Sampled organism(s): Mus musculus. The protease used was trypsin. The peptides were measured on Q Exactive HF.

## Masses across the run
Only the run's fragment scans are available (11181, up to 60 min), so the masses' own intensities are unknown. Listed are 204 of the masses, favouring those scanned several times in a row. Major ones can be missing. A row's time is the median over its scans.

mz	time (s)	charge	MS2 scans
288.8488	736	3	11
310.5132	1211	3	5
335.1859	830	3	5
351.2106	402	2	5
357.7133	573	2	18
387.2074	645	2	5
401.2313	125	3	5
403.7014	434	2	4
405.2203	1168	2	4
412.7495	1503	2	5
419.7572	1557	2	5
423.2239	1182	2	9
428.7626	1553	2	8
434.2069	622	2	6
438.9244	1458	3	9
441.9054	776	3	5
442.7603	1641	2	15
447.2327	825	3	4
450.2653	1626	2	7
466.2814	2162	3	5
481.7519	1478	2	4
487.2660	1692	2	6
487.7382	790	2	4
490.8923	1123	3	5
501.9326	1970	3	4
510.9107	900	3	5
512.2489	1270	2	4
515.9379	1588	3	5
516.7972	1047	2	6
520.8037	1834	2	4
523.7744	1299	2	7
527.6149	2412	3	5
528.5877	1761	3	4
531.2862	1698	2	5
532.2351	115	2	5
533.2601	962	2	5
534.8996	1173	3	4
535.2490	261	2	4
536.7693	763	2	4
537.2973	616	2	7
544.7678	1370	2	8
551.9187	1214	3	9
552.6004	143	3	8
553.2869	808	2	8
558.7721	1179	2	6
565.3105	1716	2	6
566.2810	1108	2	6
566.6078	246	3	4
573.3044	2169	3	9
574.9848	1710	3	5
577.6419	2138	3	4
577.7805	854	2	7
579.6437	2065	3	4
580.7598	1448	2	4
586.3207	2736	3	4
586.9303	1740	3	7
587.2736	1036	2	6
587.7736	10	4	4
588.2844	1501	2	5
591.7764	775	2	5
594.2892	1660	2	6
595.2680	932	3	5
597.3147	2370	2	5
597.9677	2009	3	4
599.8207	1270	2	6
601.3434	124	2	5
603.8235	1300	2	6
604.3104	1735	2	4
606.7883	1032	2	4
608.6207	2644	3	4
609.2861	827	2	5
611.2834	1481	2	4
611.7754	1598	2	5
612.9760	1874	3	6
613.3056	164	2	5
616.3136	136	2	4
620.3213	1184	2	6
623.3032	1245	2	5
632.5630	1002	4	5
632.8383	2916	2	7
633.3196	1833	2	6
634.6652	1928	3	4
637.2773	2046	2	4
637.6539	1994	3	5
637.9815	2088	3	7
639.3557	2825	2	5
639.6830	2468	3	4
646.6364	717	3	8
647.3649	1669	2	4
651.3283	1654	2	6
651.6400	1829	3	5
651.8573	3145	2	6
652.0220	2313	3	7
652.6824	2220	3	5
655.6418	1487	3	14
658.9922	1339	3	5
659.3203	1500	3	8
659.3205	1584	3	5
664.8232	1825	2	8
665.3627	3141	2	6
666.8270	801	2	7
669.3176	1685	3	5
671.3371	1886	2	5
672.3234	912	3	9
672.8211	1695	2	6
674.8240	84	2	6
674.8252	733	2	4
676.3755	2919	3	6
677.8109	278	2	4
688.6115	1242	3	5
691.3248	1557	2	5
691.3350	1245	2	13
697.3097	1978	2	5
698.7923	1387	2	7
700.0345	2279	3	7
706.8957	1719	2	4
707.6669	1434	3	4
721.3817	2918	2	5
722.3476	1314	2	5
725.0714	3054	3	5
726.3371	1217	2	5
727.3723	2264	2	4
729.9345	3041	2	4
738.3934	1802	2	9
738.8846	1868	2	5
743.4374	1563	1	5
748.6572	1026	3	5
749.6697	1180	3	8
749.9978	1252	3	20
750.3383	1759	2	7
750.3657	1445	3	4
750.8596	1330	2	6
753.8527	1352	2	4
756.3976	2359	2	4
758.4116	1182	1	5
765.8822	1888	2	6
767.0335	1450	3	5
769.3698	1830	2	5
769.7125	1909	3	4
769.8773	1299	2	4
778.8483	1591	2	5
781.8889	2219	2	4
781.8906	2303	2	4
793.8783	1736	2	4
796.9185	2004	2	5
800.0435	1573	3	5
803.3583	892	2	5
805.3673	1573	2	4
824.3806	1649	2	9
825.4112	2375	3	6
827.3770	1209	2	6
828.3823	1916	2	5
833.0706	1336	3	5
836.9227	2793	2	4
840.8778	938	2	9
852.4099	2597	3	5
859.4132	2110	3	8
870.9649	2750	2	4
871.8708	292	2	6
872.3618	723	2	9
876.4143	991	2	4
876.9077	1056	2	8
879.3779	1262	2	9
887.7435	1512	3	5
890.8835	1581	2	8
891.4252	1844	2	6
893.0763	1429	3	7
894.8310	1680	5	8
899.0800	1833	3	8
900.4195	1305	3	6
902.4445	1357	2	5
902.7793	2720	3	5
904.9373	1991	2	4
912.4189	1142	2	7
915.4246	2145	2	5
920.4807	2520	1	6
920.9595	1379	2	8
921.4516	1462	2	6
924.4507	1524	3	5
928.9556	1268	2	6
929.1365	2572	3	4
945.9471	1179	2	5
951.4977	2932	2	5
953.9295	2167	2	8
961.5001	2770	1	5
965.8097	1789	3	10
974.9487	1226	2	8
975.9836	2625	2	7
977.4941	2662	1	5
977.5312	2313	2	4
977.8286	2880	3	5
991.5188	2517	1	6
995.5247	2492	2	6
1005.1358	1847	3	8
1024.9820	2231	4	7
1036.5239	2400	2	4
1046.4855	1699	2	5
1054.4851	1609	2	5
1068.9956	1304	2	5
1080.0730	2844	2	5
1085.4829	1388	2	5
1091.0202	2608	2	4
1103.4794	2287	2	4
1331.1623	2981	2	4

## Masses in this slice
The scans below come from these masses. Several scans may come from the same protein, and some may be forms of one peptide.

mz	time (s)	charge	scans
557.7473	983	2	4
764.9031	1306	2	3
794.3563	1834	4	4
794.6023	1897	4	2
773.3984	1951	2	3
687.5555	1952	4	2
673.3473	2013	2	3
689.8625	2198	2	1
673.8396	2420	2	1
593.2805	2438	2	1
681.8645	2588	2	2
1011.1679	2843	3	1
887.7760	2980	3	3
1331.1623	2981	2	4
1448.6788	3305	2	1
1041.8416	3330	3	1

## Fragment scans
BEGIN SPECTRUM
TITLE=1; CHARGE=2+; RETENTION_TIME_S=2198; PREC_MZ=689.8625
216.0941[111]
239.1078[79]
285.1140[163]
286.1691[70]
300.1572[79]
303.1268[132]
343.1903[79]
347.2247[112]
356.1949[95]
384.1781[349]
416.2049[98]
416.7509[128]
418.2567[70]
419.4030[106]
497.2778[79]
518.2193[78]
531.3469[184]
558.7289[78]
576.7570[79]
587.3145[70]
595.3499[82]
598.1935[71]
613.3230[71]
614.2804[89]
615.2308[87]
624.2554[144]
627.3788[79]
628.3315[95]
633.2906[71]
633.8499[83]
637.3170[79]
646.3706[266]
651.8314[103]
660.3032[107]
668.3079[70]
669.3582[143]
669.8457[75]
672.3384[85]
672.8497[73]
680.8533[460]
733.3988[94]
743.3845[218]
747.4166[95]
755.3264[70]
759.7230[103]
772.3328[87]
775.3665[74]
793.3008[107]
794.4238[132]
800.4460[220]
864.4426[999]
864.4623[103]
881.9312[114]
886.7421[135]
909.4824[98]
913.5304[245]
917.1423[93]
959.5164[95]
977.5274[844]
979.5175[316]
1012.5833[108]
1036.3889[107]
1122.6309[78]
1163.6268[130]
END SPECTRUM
Candidates:
- TNSVIAM[Oxidation]DLAISK | 0.99
From: Nidogen-1 (Nid1, P10493)
Fragment assignments: b2 216.0941, b3-H2O 285.1140, b3 303.1268, y3 347.2247, b4-H2O 384.1781, y4 418.2567, y5 531.3469, y6 646.3706, p-H2O++ 680.8533, y8-CH4SO 800.4460, y8 864.4426, y9-CH4SO 913.5304, y9-H2O 959.5164, y9 977.5274, y11 1163.6268

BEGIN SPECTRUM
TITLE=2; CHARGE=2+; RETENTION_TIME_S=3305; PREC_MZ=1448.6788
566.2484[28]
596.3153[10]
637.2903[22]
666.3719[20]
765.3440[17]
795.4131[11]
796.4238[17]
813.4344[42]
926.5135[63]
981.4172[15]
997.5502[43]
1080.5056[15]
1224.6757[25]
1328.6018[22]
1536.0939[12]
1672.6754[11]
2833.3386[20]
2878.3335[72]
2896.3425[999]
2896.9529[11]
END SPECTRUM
Candidates:
- LQELESLIANLGTGDDM[Oxidation]VTDQAFEDR | 0.90
From: Laminin subunit gamma-1 (Lamc1, P02468)
Fragment assignments: y4 566.2484, y5 637.2903, y6 765.3440, b7-H2O 795.4131, b7-NH3 796.4238, b7 813.4344, b8 926.5135, y8 981.4172, b9 997.5502, y9 1080.5056, b11 1224.6757, y15 1672.6754, p 2896.3425

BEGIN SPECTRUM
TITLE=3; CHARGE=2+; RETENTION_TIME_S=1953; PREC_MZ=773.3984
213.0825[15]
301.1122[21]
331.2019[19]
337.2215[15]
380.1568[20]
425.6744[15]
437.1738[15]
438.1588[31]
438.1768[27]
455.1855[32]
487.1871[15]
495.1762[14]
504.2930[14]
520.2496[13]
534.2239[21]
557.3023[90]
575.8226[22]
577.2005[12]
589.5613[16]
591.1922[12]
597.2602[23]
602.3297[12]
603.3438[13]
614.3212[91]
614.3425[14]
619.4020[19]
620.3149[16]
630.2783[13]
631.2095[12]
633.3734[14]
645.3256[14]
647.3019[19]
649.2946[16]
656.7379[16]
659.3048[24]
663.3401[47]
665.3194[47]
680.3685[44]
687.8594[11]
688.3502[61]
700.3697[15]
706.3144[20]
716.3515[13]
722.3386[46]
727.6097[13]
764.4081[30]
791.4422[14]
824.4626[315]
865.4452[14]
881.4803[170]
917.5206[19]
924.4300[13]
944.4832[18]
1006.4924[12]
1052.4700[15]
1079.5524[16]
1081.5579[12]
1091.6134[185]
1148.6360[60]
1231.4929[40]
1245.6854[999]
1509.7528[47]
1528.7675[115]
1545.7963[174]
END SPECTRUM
Candidates: unknown

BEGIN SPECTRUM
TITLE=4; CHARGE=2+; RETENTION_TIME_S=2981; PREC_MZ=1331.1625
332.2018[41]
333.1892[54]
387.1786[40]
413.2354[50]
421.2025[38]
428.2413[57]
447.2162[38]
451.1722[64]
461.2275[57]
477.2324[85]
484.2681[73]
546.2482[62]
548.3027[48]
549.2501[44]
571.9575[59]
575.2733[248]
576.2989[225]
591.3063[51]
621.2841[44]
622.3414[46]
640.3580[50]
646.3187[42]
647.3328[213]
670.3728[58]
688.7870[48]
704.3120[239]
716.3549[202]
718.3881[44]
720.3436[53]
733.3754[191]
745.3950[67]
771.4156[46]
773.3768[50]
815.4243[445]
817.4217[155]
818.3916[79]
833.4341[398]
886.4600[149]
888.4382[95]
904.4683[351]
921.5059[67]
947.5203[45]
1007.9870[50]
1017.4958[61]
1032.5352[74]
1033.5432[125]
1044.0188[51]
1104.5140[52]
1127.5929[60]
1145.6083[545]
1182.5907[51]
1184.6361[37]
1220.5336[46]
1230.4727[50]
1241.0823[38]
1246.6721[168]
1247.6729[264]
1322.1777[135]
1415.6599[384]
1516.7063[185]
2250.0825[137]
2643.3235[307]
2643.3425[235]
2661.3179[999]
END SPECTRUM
Candidates:
- AVEIYASVAQLTPVDSEALENEANK | 0.99
From: Laminin subunit gamma-1 (Lamc1, P02468)
Fragment assignments: b4 413.2354, int. YASV 421.2025, y4 461.2275, int. EIYA 477.2324, a5 548.3027, y5 575.2733, b5 576.2989, b6 647.3328, y6 704.3120, b7-H2O 716.3549, b8-H2O 815.4243, b8 833.4341, b9-H2O 886.4600, y8 888.4382, b9 904.4683, y19++ 1007.9870, y9 1017.4958, b10 1032.5352, y10 1104.5140, b11-H2O 1127.5929, b11 1145.6083, b12 1246.6721, p-H2O++ 1322.1777, y13 1415.6599, y14 1516.7063, p 2661.3179

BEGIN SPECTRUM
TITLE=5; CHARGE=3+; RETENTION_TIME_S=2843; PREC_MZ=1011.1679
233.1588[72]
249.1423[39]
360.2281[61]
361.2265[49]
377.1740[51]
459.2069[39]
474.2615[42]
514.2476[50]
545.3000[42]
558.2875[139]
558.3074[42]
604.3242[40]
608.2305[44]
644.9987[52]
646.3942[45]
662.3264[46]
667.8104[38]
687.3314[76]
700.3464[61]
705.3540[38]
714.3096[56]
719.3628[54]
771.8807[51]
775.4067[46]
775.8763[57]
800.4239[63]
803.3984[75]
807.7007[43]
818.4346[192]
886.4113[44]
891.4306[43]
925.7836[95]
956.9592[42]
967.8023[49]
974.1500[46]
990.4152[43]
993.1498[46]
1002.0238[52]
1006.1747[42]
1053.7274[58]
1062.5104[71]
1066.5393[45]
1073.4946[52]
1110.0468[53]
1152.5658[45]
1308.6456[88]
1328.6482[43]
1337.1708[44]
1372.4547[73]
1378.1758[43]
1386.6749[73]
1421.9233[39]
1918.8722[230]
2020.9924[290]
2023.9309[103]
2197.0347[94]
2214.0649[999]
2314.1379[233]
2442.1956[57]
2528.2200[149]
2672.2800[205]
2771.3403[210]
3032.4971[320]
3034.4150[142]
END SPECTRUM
Candidates:
- IFVGSSQVPVVFENTDLHSYVVMNHGR | 0.90
From: Nidogen-1 (Nid1, P10493)
Fragment assignments: b3 360.2281, b7 719.3628, b8-H2O 800.4239, b8 818.4346, y15++ 886.4113, y24+++ 891.4306, y9 1062.5104, y16 1918.8722, y19-NH3 2197.0347, y19 2214.0649, y22 2528.2200, y24 2672.2800, y25 2771.3403

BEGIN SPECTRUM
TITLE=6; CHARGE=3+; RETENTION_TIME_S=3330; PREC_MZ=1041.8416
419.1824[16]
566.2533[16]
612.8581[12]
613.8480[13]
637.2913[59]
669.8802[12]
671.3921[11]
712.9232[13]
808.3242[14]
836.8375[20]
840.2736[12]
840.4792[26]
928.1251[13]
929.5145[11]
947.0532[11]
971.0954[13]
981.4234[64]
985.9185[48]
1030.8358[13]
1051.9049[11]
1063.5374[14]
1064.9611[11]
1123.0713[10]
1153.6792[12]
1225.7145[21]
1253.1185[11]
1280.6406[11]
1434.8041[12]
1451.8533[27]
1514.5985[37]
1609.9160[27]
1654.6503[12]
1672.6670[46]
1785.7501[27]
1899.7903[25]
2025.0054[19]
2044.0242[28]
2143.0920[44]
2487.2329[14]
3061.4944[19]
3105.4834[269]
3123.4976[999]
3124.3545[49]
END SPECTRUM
Against scan 2, the neutral mass is about 227.16 Da heavier. Shared peaks include that scan's y4, y5, y8 and y15. Shifted by that mass: scan 2's b8 to 1153.6792 (b10 here), b11 to 1451.8533 (b13 here).
Candidates:
- VKLQELESLIANLGTGDDM[Oxidation]VTDQAFEDR | 0.90
From: Laminin subunit gamma-1 (Lamc1, P02468)
Fragment assignments: y3 419.1824, y4 566.2533, b11++ 612.8581, y5 637.2913, b12++ 669.8802, y14++ 808.3242, y15++ 836.8375, b7 840.4792, y8 981.4234, y18++ 985.9185, b20-NH3++ 1063.5374, b10 1153.6792, b13-NH3 1434.8041, b13 1451.8533, y13 1514.5985, b15 1609.9160, y15-H2O 1654.6503, y15 1672.6670, y16 1785.7501, y17 1899.7903, b19 2044.0242, b20 2143.0920, b23 2487.2329, p 3123.4976

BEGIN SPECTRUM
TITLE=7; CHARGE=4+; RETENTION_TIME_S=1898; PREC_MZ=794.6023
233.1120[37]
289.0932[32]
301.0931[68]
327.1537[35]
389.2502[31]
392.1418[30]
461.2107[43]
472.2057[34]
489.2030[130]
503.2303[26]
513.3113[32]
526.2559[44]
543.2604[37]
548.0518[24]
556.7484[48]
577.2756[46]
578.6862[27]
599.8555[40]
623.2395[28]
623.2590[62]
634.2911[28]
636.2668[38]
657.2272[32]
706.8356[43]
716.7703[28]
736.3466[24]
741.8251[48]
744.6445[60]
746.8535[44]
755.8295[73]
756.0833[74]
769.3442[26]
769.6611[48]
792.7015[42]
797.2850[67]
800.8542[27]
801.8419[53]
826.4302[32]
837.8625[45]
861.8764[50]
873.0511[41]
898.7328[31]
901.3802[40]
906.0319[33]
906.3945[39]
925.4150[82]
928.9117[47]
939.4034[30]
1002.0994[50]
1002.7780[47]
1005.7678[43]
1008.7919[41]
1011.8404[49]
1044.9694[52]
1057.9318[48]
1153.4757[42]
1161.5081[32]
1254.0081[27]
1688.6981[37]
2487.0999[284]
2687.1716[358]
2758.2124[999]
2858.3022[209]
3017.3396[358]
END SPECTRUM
Candidates:
- GTC[Carbamidomethyl]VAAEDQRPINYC[Carbamidomethyl]ETGLHN[Deamidated]C[Carbamidomethyl]DIPQR | 0.75
- none of these | 0.25
From: Nidogen-1 (Nid1, P10493), if the peptide is right
Fragment assignments: b3-H2O 301.0931, b5 489.2030, y4 513.3113, y9++ 577.2756, b13++ 706.8356, y13++ 800.8542, y15++ 939.4034, y20 2487.0999, y22 2687.1716, y23 2758.2124, y25 3017.3396

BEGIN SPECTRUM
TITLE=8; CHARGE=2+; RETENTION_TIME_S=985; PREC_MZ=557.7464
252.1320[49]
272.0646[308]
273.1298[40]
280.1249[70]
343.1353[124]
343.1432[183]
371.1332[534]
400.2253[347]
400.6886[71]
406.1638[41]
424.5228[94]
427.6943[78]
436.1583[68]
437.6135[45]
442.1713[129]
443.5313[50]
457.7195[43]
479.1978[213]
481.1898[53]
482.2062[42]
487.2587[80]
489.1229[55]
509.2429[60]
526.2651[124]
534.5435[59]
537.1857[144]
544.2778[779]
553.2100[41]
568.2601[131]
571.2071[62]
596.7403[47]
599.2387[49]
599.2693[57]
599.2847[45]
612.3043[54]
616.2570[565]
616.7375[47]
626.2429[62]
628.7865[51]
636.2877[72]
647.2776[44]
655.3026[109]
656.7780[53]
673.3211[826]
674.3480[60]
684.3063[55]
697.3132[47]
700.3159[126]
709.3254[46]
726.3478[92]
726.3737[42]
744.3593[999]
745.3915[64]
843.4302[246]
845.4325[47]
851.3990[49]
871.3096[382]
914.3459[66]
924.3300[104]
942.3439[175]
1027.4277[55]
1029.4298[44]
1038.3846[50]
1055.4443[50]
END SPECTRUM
Candidates:
- [Gln->pyro-Glu]-QC[Carbamidomethyl]VAEGSPQR | 0.99
From: Nidogen-1 (Nid1, P10493)
Fragment assignments: b2 272.0646, a3 343.1432, b3 371.1332, y3 400.2253, b4 442.1713, y4 487.2587, y5-H2O 526.2651, y5 544.2778, b5-H2O 553.2100, b5 571.2071, y6-H2O 655.3026, y6 673.3211, y7-H2O 726.3478, y7 744.3593, y8 843.4302

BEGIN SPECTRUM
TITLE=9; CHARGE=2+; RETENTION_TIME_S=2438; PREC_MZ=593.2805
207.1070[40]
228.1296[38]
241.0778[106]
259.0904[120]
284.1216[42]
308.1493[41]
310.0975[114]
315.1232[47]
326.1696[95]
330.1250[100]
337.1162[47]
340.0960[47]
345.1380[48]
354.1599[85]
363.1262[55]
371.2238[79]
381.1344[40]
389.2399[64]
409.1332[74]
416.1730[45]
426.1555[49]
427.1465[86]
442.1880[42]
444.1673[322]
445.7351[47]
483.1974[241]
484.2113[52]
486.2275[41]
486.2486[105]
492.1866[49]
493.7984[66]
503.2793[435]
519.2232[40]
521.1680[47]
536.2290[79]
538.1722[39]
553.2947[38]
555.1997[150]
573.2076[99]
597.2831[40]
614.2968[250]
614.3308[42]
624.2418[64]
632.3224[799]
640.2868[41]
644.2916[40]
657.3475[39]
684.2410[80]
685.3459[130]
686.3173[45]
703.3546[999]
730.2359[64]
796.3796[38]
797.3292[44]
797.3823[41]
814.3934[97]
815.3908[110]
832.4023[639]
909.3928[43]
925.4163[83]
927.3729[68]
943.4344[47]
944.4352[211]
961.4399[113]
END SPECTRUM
Candidates:
- [Gln->pyro-Glu]-QLEEAENELK | 0.99
From: Laminin subunit gamma-1 (Lamc1, P02468)
Fragment assignments: int. EE 259.0904, y5-NH3++ 308.1493, a3 326.1696, int. EEA 330.1250, b3 354.1599, y3-H2O 371.2238, y3 389.2399, int. EAEN 444.1673, b4 483.1974, y4-NH3 486.2486, y4 503.2793, b5-H2O 536.2290, y5 632.3224, y6-H2O 685.3459, y6 703.3546, b7 797.3292, y7-H2O 814.3934, y7 832.4023, y8-H2O 943.4344, y8 961.4399

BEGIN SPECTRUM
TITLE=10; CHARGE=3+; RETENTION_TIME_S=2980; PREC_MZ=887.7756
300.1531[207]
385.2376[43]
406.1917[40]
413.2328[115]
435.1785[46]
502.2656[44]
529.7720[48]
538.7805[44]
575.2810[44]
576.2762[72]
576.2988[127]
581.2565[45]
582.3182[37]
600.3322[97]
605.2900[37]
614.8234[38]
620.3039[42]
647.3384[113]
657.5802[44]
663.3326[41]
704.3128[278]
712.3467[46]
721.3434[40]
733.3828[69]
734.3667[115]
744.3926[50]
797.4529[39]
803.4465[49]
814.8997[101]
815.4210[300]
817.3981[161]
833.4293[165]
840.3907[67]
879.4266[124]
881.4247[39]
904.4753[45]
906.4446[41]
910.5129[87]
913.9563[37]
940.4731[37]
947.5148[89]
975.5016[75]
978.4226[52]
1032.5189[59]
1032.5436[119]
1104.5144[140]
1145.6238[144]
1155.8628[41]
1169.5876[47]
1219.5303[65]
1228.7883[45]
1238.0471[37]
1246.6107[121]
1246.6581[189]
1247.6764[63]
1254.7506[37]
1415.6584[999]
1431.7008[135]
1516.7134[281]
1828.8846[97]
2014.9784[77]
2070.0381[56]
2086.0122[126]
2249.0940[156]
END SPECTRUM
Same neutral mass as scan 4, at another charge and at about the same time. Shared peaks include scan 4's b10, b11, b12, y5, y6, y10, y13 and y14.
Candidates:
- AVEIYASVAQLTPVDSEALENEANK | 0.99
From: Laminin subunit gamma-1 (Lamc1, P02468)
Fragment assignments: b3 300.1531, int. EIY 406.1917, b4 413.2328, y5 575.2810, b5 576.2988, b6 647.3384, y6 704.3128, b7 734.3667, b8-H2O 815.4210, y7 817.3981, b8 833.4293, y16++ 879.4266, b9 904.4753, y17-NH3++ 906.4446, b10 1032.5436, y10 1104.5144, b11 1145.6238, y11 1219.5303, b12 1246.6581, y13 1415.6584, y14 1516.7134, y17 1828.8846, y19 2014.9784, b20-NH3 2070.0381, y20 2086.0122, y21 2249.0940

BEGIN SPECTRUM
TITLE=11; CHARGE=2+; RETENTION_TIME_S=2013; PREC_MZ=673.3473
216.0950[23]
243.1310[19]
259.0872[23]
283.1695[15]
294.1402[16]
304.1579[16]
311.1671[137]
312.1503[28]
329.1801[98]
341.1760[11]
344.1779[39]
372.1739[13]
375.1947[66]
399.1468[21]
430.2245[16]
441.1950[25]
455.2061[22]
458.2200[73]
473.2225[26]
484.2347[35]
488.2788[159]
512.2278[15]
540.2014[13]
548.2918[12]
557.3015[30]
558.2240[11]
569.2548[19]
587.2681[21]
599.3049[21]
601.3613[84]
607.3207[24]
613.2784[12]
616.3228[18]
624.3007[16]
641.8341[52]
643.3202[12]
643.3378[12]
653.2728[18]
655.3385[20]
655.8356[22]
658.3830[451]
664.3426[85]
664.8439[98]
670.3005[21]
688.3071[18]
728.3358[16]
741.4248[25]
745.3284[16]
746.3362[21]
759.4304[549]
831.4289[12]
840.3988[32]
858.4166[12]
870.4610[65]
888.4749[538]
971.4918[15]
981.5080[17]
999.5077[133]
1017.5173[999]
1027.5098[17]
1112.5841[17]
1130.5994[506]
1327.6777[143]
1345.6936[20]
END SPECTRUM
Candidates:
- NTIEETGILAER | 0.99
From: Laminin subunit gamma-1 (Lamc1, P02468)
Fragment assignments: b2 216.0950, int. IE 243.1310, y2 304.1579, b3-H2O 311.1671, b3-NH3 312.1503, b3 329.1801, int. TIE 344.1779, int. IEE 372.1739, y3 375.1947, a4 430.2245, b4-NH3 441.1950, b4 458.2200, int. TIEE 473.2225, y4 488.2788, b5-H2O 569.2548, b5 587.2681, y5 601.3613, y11-H2O++ 607.3207, y11++ 616.3228, y6 658.3830, p-H2O++ 664.3426, p-NH3++ 664.8439, b6-H2O 670.3005, b6 688.3071, y7-H2O 741.4248, b7 745.3284, y7 759.4304, b8-H2O 840.3988, b8 858.4166, y8-H2O 870.4610, y8 888.4749, b9 971.4918, y9-H2O 999.5077, y9 1017.5173, y10-H2O 1112.5841, y10 1130.5994

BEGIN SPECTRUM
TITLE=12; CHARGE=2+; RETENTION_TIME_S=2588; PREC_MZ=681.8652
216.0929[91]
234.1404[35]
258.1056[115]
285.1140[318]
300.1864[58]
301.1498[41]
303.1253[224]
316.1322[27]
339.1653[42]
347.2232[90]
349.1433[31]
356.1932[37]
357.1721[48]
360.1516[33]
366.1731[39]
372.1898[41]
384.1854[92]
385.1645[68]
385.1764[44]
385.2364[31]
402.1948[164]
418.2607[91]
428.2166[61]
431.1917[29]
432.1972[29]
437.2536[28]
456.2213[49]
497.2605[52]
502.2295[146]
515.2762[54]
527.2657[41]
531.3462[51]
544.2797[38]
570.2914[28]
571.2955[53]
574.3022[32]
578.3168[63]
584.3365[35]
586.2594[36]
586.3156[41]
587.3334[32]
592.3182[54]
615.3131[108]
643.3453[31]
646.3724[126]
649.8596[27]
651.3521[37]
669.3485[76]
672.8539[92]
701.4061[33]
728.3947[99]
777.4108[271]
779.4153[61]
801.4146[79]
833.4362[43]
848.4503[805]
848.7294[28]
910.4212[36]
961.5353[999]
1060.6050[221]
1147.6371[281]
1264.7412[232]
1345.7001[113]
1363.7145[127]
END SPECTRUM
Against scan 1, this peptide measures about 15.99 Da lighter. The peaks in common include that scan's b2, b3, y3, y4, y5 and y6. Shifted by that mass: scan 1's y8 to 848.4503, y9 to 961.5353, y11 to 1147.6371.
Candidates:
- TNSVIAMDLAISK | 0.99
From: Nidogen-1 (Nid1, P10493)
Fragment assignments: b2 216.0929, y2 234.1404, b3-H2O 285.1140, int. NSV 301.1498, b3 303.1253, y3 347.2232, b4-H2O 384.1854, b4-NH3 385.1764, b4 402.1948, y4 418.2607, int. IAMD 431.1917, b5-H2O 497.2605, b5 515.2762, y5 531.3462, b6 586.3156, y6 646.3724, p-H2O++ 672.8539, y7 777.4108, y8 848.4503, y9 961.5353, y10 1060.6050, y11 1147.6371

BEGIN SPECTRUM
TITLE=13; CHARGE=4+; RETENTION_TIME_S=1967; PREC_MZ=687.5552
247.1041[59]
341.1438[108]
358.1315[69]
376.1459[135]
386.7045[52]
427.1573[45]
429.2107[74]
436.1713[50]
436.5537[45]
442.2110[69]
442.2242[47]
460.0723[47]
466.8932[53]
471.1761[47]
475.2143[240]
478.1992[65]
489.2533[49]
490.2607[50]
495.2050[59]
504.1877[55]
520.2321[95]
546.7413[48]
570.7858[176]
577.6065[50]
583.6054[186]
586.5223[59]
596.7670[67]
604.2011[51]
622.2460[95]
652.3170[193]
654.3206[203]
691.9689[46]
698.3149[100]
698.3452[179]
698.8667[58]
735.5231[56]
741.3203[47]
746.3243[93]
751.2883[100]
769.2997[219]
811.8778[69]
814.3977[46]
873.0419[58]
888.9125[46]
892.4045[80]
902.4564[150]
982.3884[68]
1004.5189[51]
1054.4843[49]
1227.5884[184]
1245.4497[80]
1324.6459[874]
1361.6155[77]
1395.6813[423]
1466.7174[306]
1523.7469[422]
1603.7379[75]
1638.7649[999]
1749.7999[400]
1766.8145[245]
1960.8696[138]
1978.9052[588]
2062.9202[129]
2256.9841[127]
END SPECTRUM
Candidates:
- EYTVM[Oxidation]EPDQDGAAPSHTHIYQWR | 0.99
From: Nidogen-1 (Nid1, P10493)
Fragment assignments: int. PDQ 341.1438, b3-H2O 376.1459, y10+++ 442.2242, b4-H2O 475.2143, y3 489.2533, y8++ 570.7858, b5-H2O 622.2460, y4 652.3170, y10-NH3++ 654.3206, y11++ 698.3452, b6-H2O 751.2883, b6 769.2997, y6 902.4564, y18++ 1054.4843, y9 1227.5884, y10 1324.6459, y11 1395.6813, y12 1466.7174, y13 1523.7469, y14 1638.7649, y15-NH3 1749.7999, y15 1766.8145, y17-H2O 1960.8696, y17 1978.9052

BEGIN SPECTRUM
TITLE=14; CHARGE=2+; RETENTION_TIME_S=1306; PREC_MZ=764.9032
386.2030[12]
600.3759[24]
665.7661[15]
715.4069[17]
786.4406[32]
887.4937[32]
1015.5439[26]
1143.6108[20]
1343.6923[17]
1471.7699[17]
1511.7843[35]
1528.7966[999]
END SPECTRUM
Candidates:
- GKAEQQTADQLLAR | 0.99
From: Laminin subunit gamma-1 (Lamc1, P02468)
Fragment assignments: b4 386.2030, y5 600.3759, y6 715.4069, y7 786.4406, y8 887.4937, y9 1015.5439, y10 1143.6108, y12 1343.6923, y13 1471.7699, p 1528.7966

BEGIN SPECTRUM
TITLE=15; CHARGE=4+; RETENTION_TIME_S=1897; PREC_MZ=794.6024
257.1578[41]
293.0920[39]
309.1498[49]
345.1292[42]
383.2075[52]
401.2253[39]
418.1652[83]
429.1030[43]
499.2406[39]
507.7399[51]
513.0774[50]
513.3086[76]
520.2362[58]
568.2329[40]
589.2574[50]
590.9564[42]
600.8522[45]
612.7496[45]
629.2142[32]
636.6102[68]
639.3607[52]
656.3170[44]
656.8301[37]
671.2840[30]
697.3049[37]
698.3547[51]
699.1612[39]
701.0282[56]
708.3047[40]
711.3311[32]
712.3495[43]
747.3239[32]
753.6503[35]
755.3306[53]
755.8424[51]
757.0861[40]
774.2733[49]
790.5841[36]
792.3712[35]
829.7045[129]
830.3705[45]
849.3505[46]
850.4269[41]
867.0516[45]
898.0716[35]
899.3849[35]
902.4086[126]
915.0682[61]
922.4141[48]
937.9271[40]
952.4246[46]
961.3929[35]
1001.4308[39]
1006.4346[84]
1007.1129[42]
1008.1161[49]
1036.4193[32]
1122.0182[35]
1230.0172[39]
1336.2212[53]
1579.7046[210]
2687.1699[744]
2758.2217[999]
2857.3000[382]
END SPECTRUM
Candidates:
- GTC[Carbamidomethyl]VAAEDQRPIN[Deamidated]YC[Carbamidomethyl]ETGLHNC[Carbamidomethyl]DIPQR | 0.45
- GTC[Carbamidomethyl]VAAEDQ[Deamidated]RPINYC[Carbamidomethyl]ETGLHNC[Carbamidomethyl]DIPQR | 0.25
- GTC[Carbamidomethyl]VAAEDQRPINYC[Carbamidomethyl]ETGLHNC[Carbamidomethyl]DIPQR at M+1 | 0.20
From: Nidogen-1 (Nid1, P10493)
Fragment assignments (top candidate): y4++ 257.1578, y3-NH3 383.2075, b4 418.1652, y4 513.3086, y8++ 520.2362, b7-H2O 671.2840, y12-H2O++ 711.3311, y20+++ 829.7045, y7 902.4086, y25+++ 1006.4346, y22 2687.1699, y23 2758.2217, y24 2857.3000

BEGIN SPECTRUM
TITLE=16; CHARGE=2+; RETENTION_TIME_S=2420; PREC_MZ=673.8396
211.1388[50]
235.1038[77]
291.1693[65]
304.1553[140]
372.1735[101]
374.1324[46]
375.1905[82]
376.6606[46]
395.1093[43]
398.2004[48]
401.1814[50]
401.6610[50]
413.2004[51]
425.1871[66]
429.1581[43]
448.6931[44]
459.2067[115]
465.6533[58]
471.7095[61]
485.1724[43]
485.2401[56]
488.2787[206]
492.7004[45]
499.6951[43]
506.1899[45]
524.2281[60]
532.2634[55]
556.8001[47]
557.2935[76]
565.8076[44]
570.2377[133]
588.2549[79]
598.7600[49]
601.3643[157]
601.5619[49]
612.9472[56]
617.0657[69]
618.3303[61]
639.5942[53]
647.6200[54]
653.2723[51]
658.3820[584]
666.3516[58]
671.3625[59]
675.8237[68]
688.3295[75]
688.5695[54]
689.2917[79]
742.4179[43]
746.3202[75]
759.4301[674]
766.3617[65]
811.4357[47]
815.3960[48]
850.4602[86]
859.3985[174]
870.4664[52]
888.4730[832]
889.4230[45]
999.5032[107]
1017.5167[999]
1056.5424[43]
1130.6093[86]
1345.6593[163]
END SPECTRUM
Against scan 11, the neutral mass is about 0.98 Da heavier. The peaks in common include that scan's y4, y5, y6, y7, y8, y9 and y10. Moved by the same mass: scan 11's b4 to 459.2067, b5 to 588.2549, b6 to 689.2917, b7 to 746.3202, b8 to 859.3985.
Candidates:
- N[Deamidated]TIEETGILAER | 0.99
From: Laminin subunit gamma-1 (Lamc1, P02468)
Fragment assignments: int. IEE 372.1735, b4 459.2067, y4 488.2787, y10-H2O++ 556.8001, y10-NH3++ 557.2935, y10++ 565.8076, b5-H2O 570.2377, b5 588.2549, y5 601.3643, y6 658.3820, b6 689.2917, y7-NH3 742.4179, b7 746.3202, y7 759.4301, b8 859.3985, y8-H2O 870.4664, y8 888.4730, y9-H2O 999.5032, y9 1017.5167, y10 1130.6093

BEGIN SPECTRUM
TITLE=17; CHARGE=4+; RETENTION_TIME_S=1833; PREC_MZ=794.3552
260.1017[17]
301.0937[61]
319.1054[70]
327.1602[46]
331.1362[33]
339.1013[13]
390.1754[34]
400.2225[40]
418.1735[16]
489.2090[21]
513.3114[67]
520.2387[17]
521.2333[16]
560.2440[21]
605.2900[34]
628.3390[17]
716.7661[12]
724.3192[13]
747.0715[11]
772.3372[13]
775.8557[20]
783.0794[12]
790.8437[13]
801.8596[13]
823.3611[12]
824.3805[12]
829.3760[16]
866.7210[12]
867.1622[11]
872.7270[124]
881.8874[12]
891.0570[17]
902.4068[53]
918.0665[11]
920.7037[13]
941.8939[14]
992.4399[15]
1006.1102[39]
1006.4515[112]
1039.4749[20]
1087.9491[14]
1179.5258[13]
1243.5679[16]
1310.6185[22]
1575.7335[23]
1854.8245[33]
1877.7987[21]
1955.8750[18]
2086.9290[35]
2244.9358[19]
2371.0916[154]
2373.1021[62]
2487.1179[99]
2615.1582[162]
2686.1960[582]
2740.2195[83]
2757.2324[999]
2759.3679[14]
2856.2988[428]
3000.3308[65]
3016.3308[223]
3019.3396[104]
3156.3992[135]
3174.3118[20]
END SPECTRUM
Candidates:
- GTC[Carbamidomethyl]VAAEDQRPINYC[Carbamidomethyl]ETGLHNC[Carbamidomethyl]DIPQR | 0.99
From: Nidogen-1 (Nid1, P10493)
Fragment assignments: b3-H2O 301.0937, b3 319.1054, a4 390.1754, b4 418.1735, b5 489.2090, y4 513.3114, y8++ 520.2387, b6 560.2440, y10++ 605.2900, y5 628.3390, y20+++ 829.3760, y14++ 881.8874, y7 902.4068, y25+++ 1006.1102, y25+++ M+1 1006.4515, y8 1039.4749, y20++ 1243.5679, y11 1310.6185, y17 2086.9290, y19 2371.0916, y21 2615.1582, y22 2686.1960, y23-NH3 2740.2195, y23 2757.2324, y24 2856.2988, y25 3016.3308

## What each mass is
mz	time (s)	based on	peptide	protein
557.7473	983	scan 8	[Gln->pyro-Glu]-QC[Carbamidomethyl]VAEGSPQR	Nid1
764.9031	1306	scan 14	GKAEQQTADQLLAR	Lamc1
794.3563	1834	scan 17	GTC[Carbamidomethyl]VAAEDQRPINYC[Carbamidomethyl]ETGLHNC[Carbamidomethyl]DIPQR	Nid1
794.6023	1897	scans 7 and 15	GTC[Carbamidomethyl]VAAEDQRPINYC[Carbamidomethyl]ETGLHN[Deamidated]C[Carbamidomethyl]DIPQR (uncertain)	Nid1, if the peptide is right
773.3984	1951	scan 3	unknown	-
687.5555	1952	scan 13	EYTVM[Oxidation]EPDQDGAAPSHTHIYQWR	Nid1
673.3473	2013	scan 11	NTIEETGILAER	Lamc1
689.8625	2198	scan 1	TNSVIAM[Oxidation]DLAISK	Nid1
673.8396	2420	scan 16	N[Deamidated]TIEETGILAER	Lamc1
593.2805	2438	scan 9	[Gln->pyro-Glu]-QLEEAENELK	Lamc1
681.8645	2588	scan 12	TNSVIAMDLAISK	Nid1
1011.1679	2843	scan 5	IFVGSSQVPVVFENTDLHSYVVMNHGR	Nid1
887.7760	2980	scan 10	AVEIYASVAQLTPVDSEALENEANK	Lamc1
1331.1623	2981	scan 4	AVEIYASVAQLTPVDSEALENEANK	Lamc1
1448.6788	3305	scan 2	LQELESLIANLGTGDDM[Oxidation]VTDQAFEDR	Lamc1
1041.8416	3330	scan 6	VKLQELESLIANLGTGDDM[Oxidation]VTDQAFEDR	Lamc1

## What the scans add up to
- Scans 1, 5, 8, 12, 13, 15 and 17: 5 peptides of Nidogen-1 (Nid1, P10493). These scans cover residues 422-431, 440-466, 586-608, 746-772 and 1168-1180 of its 1245 residues. Scan 7 may belong here too.
- Scans 2, 4, 6, 9, 10, 11, 14 and 16: 6 peptides of Laminin subunit gamma-1 (Lamc1, P02468). These scans cover residues 1045-1072, 1120-1131, 1262-1286, 1326-1339 and 1465-1474 of its 1607 residues.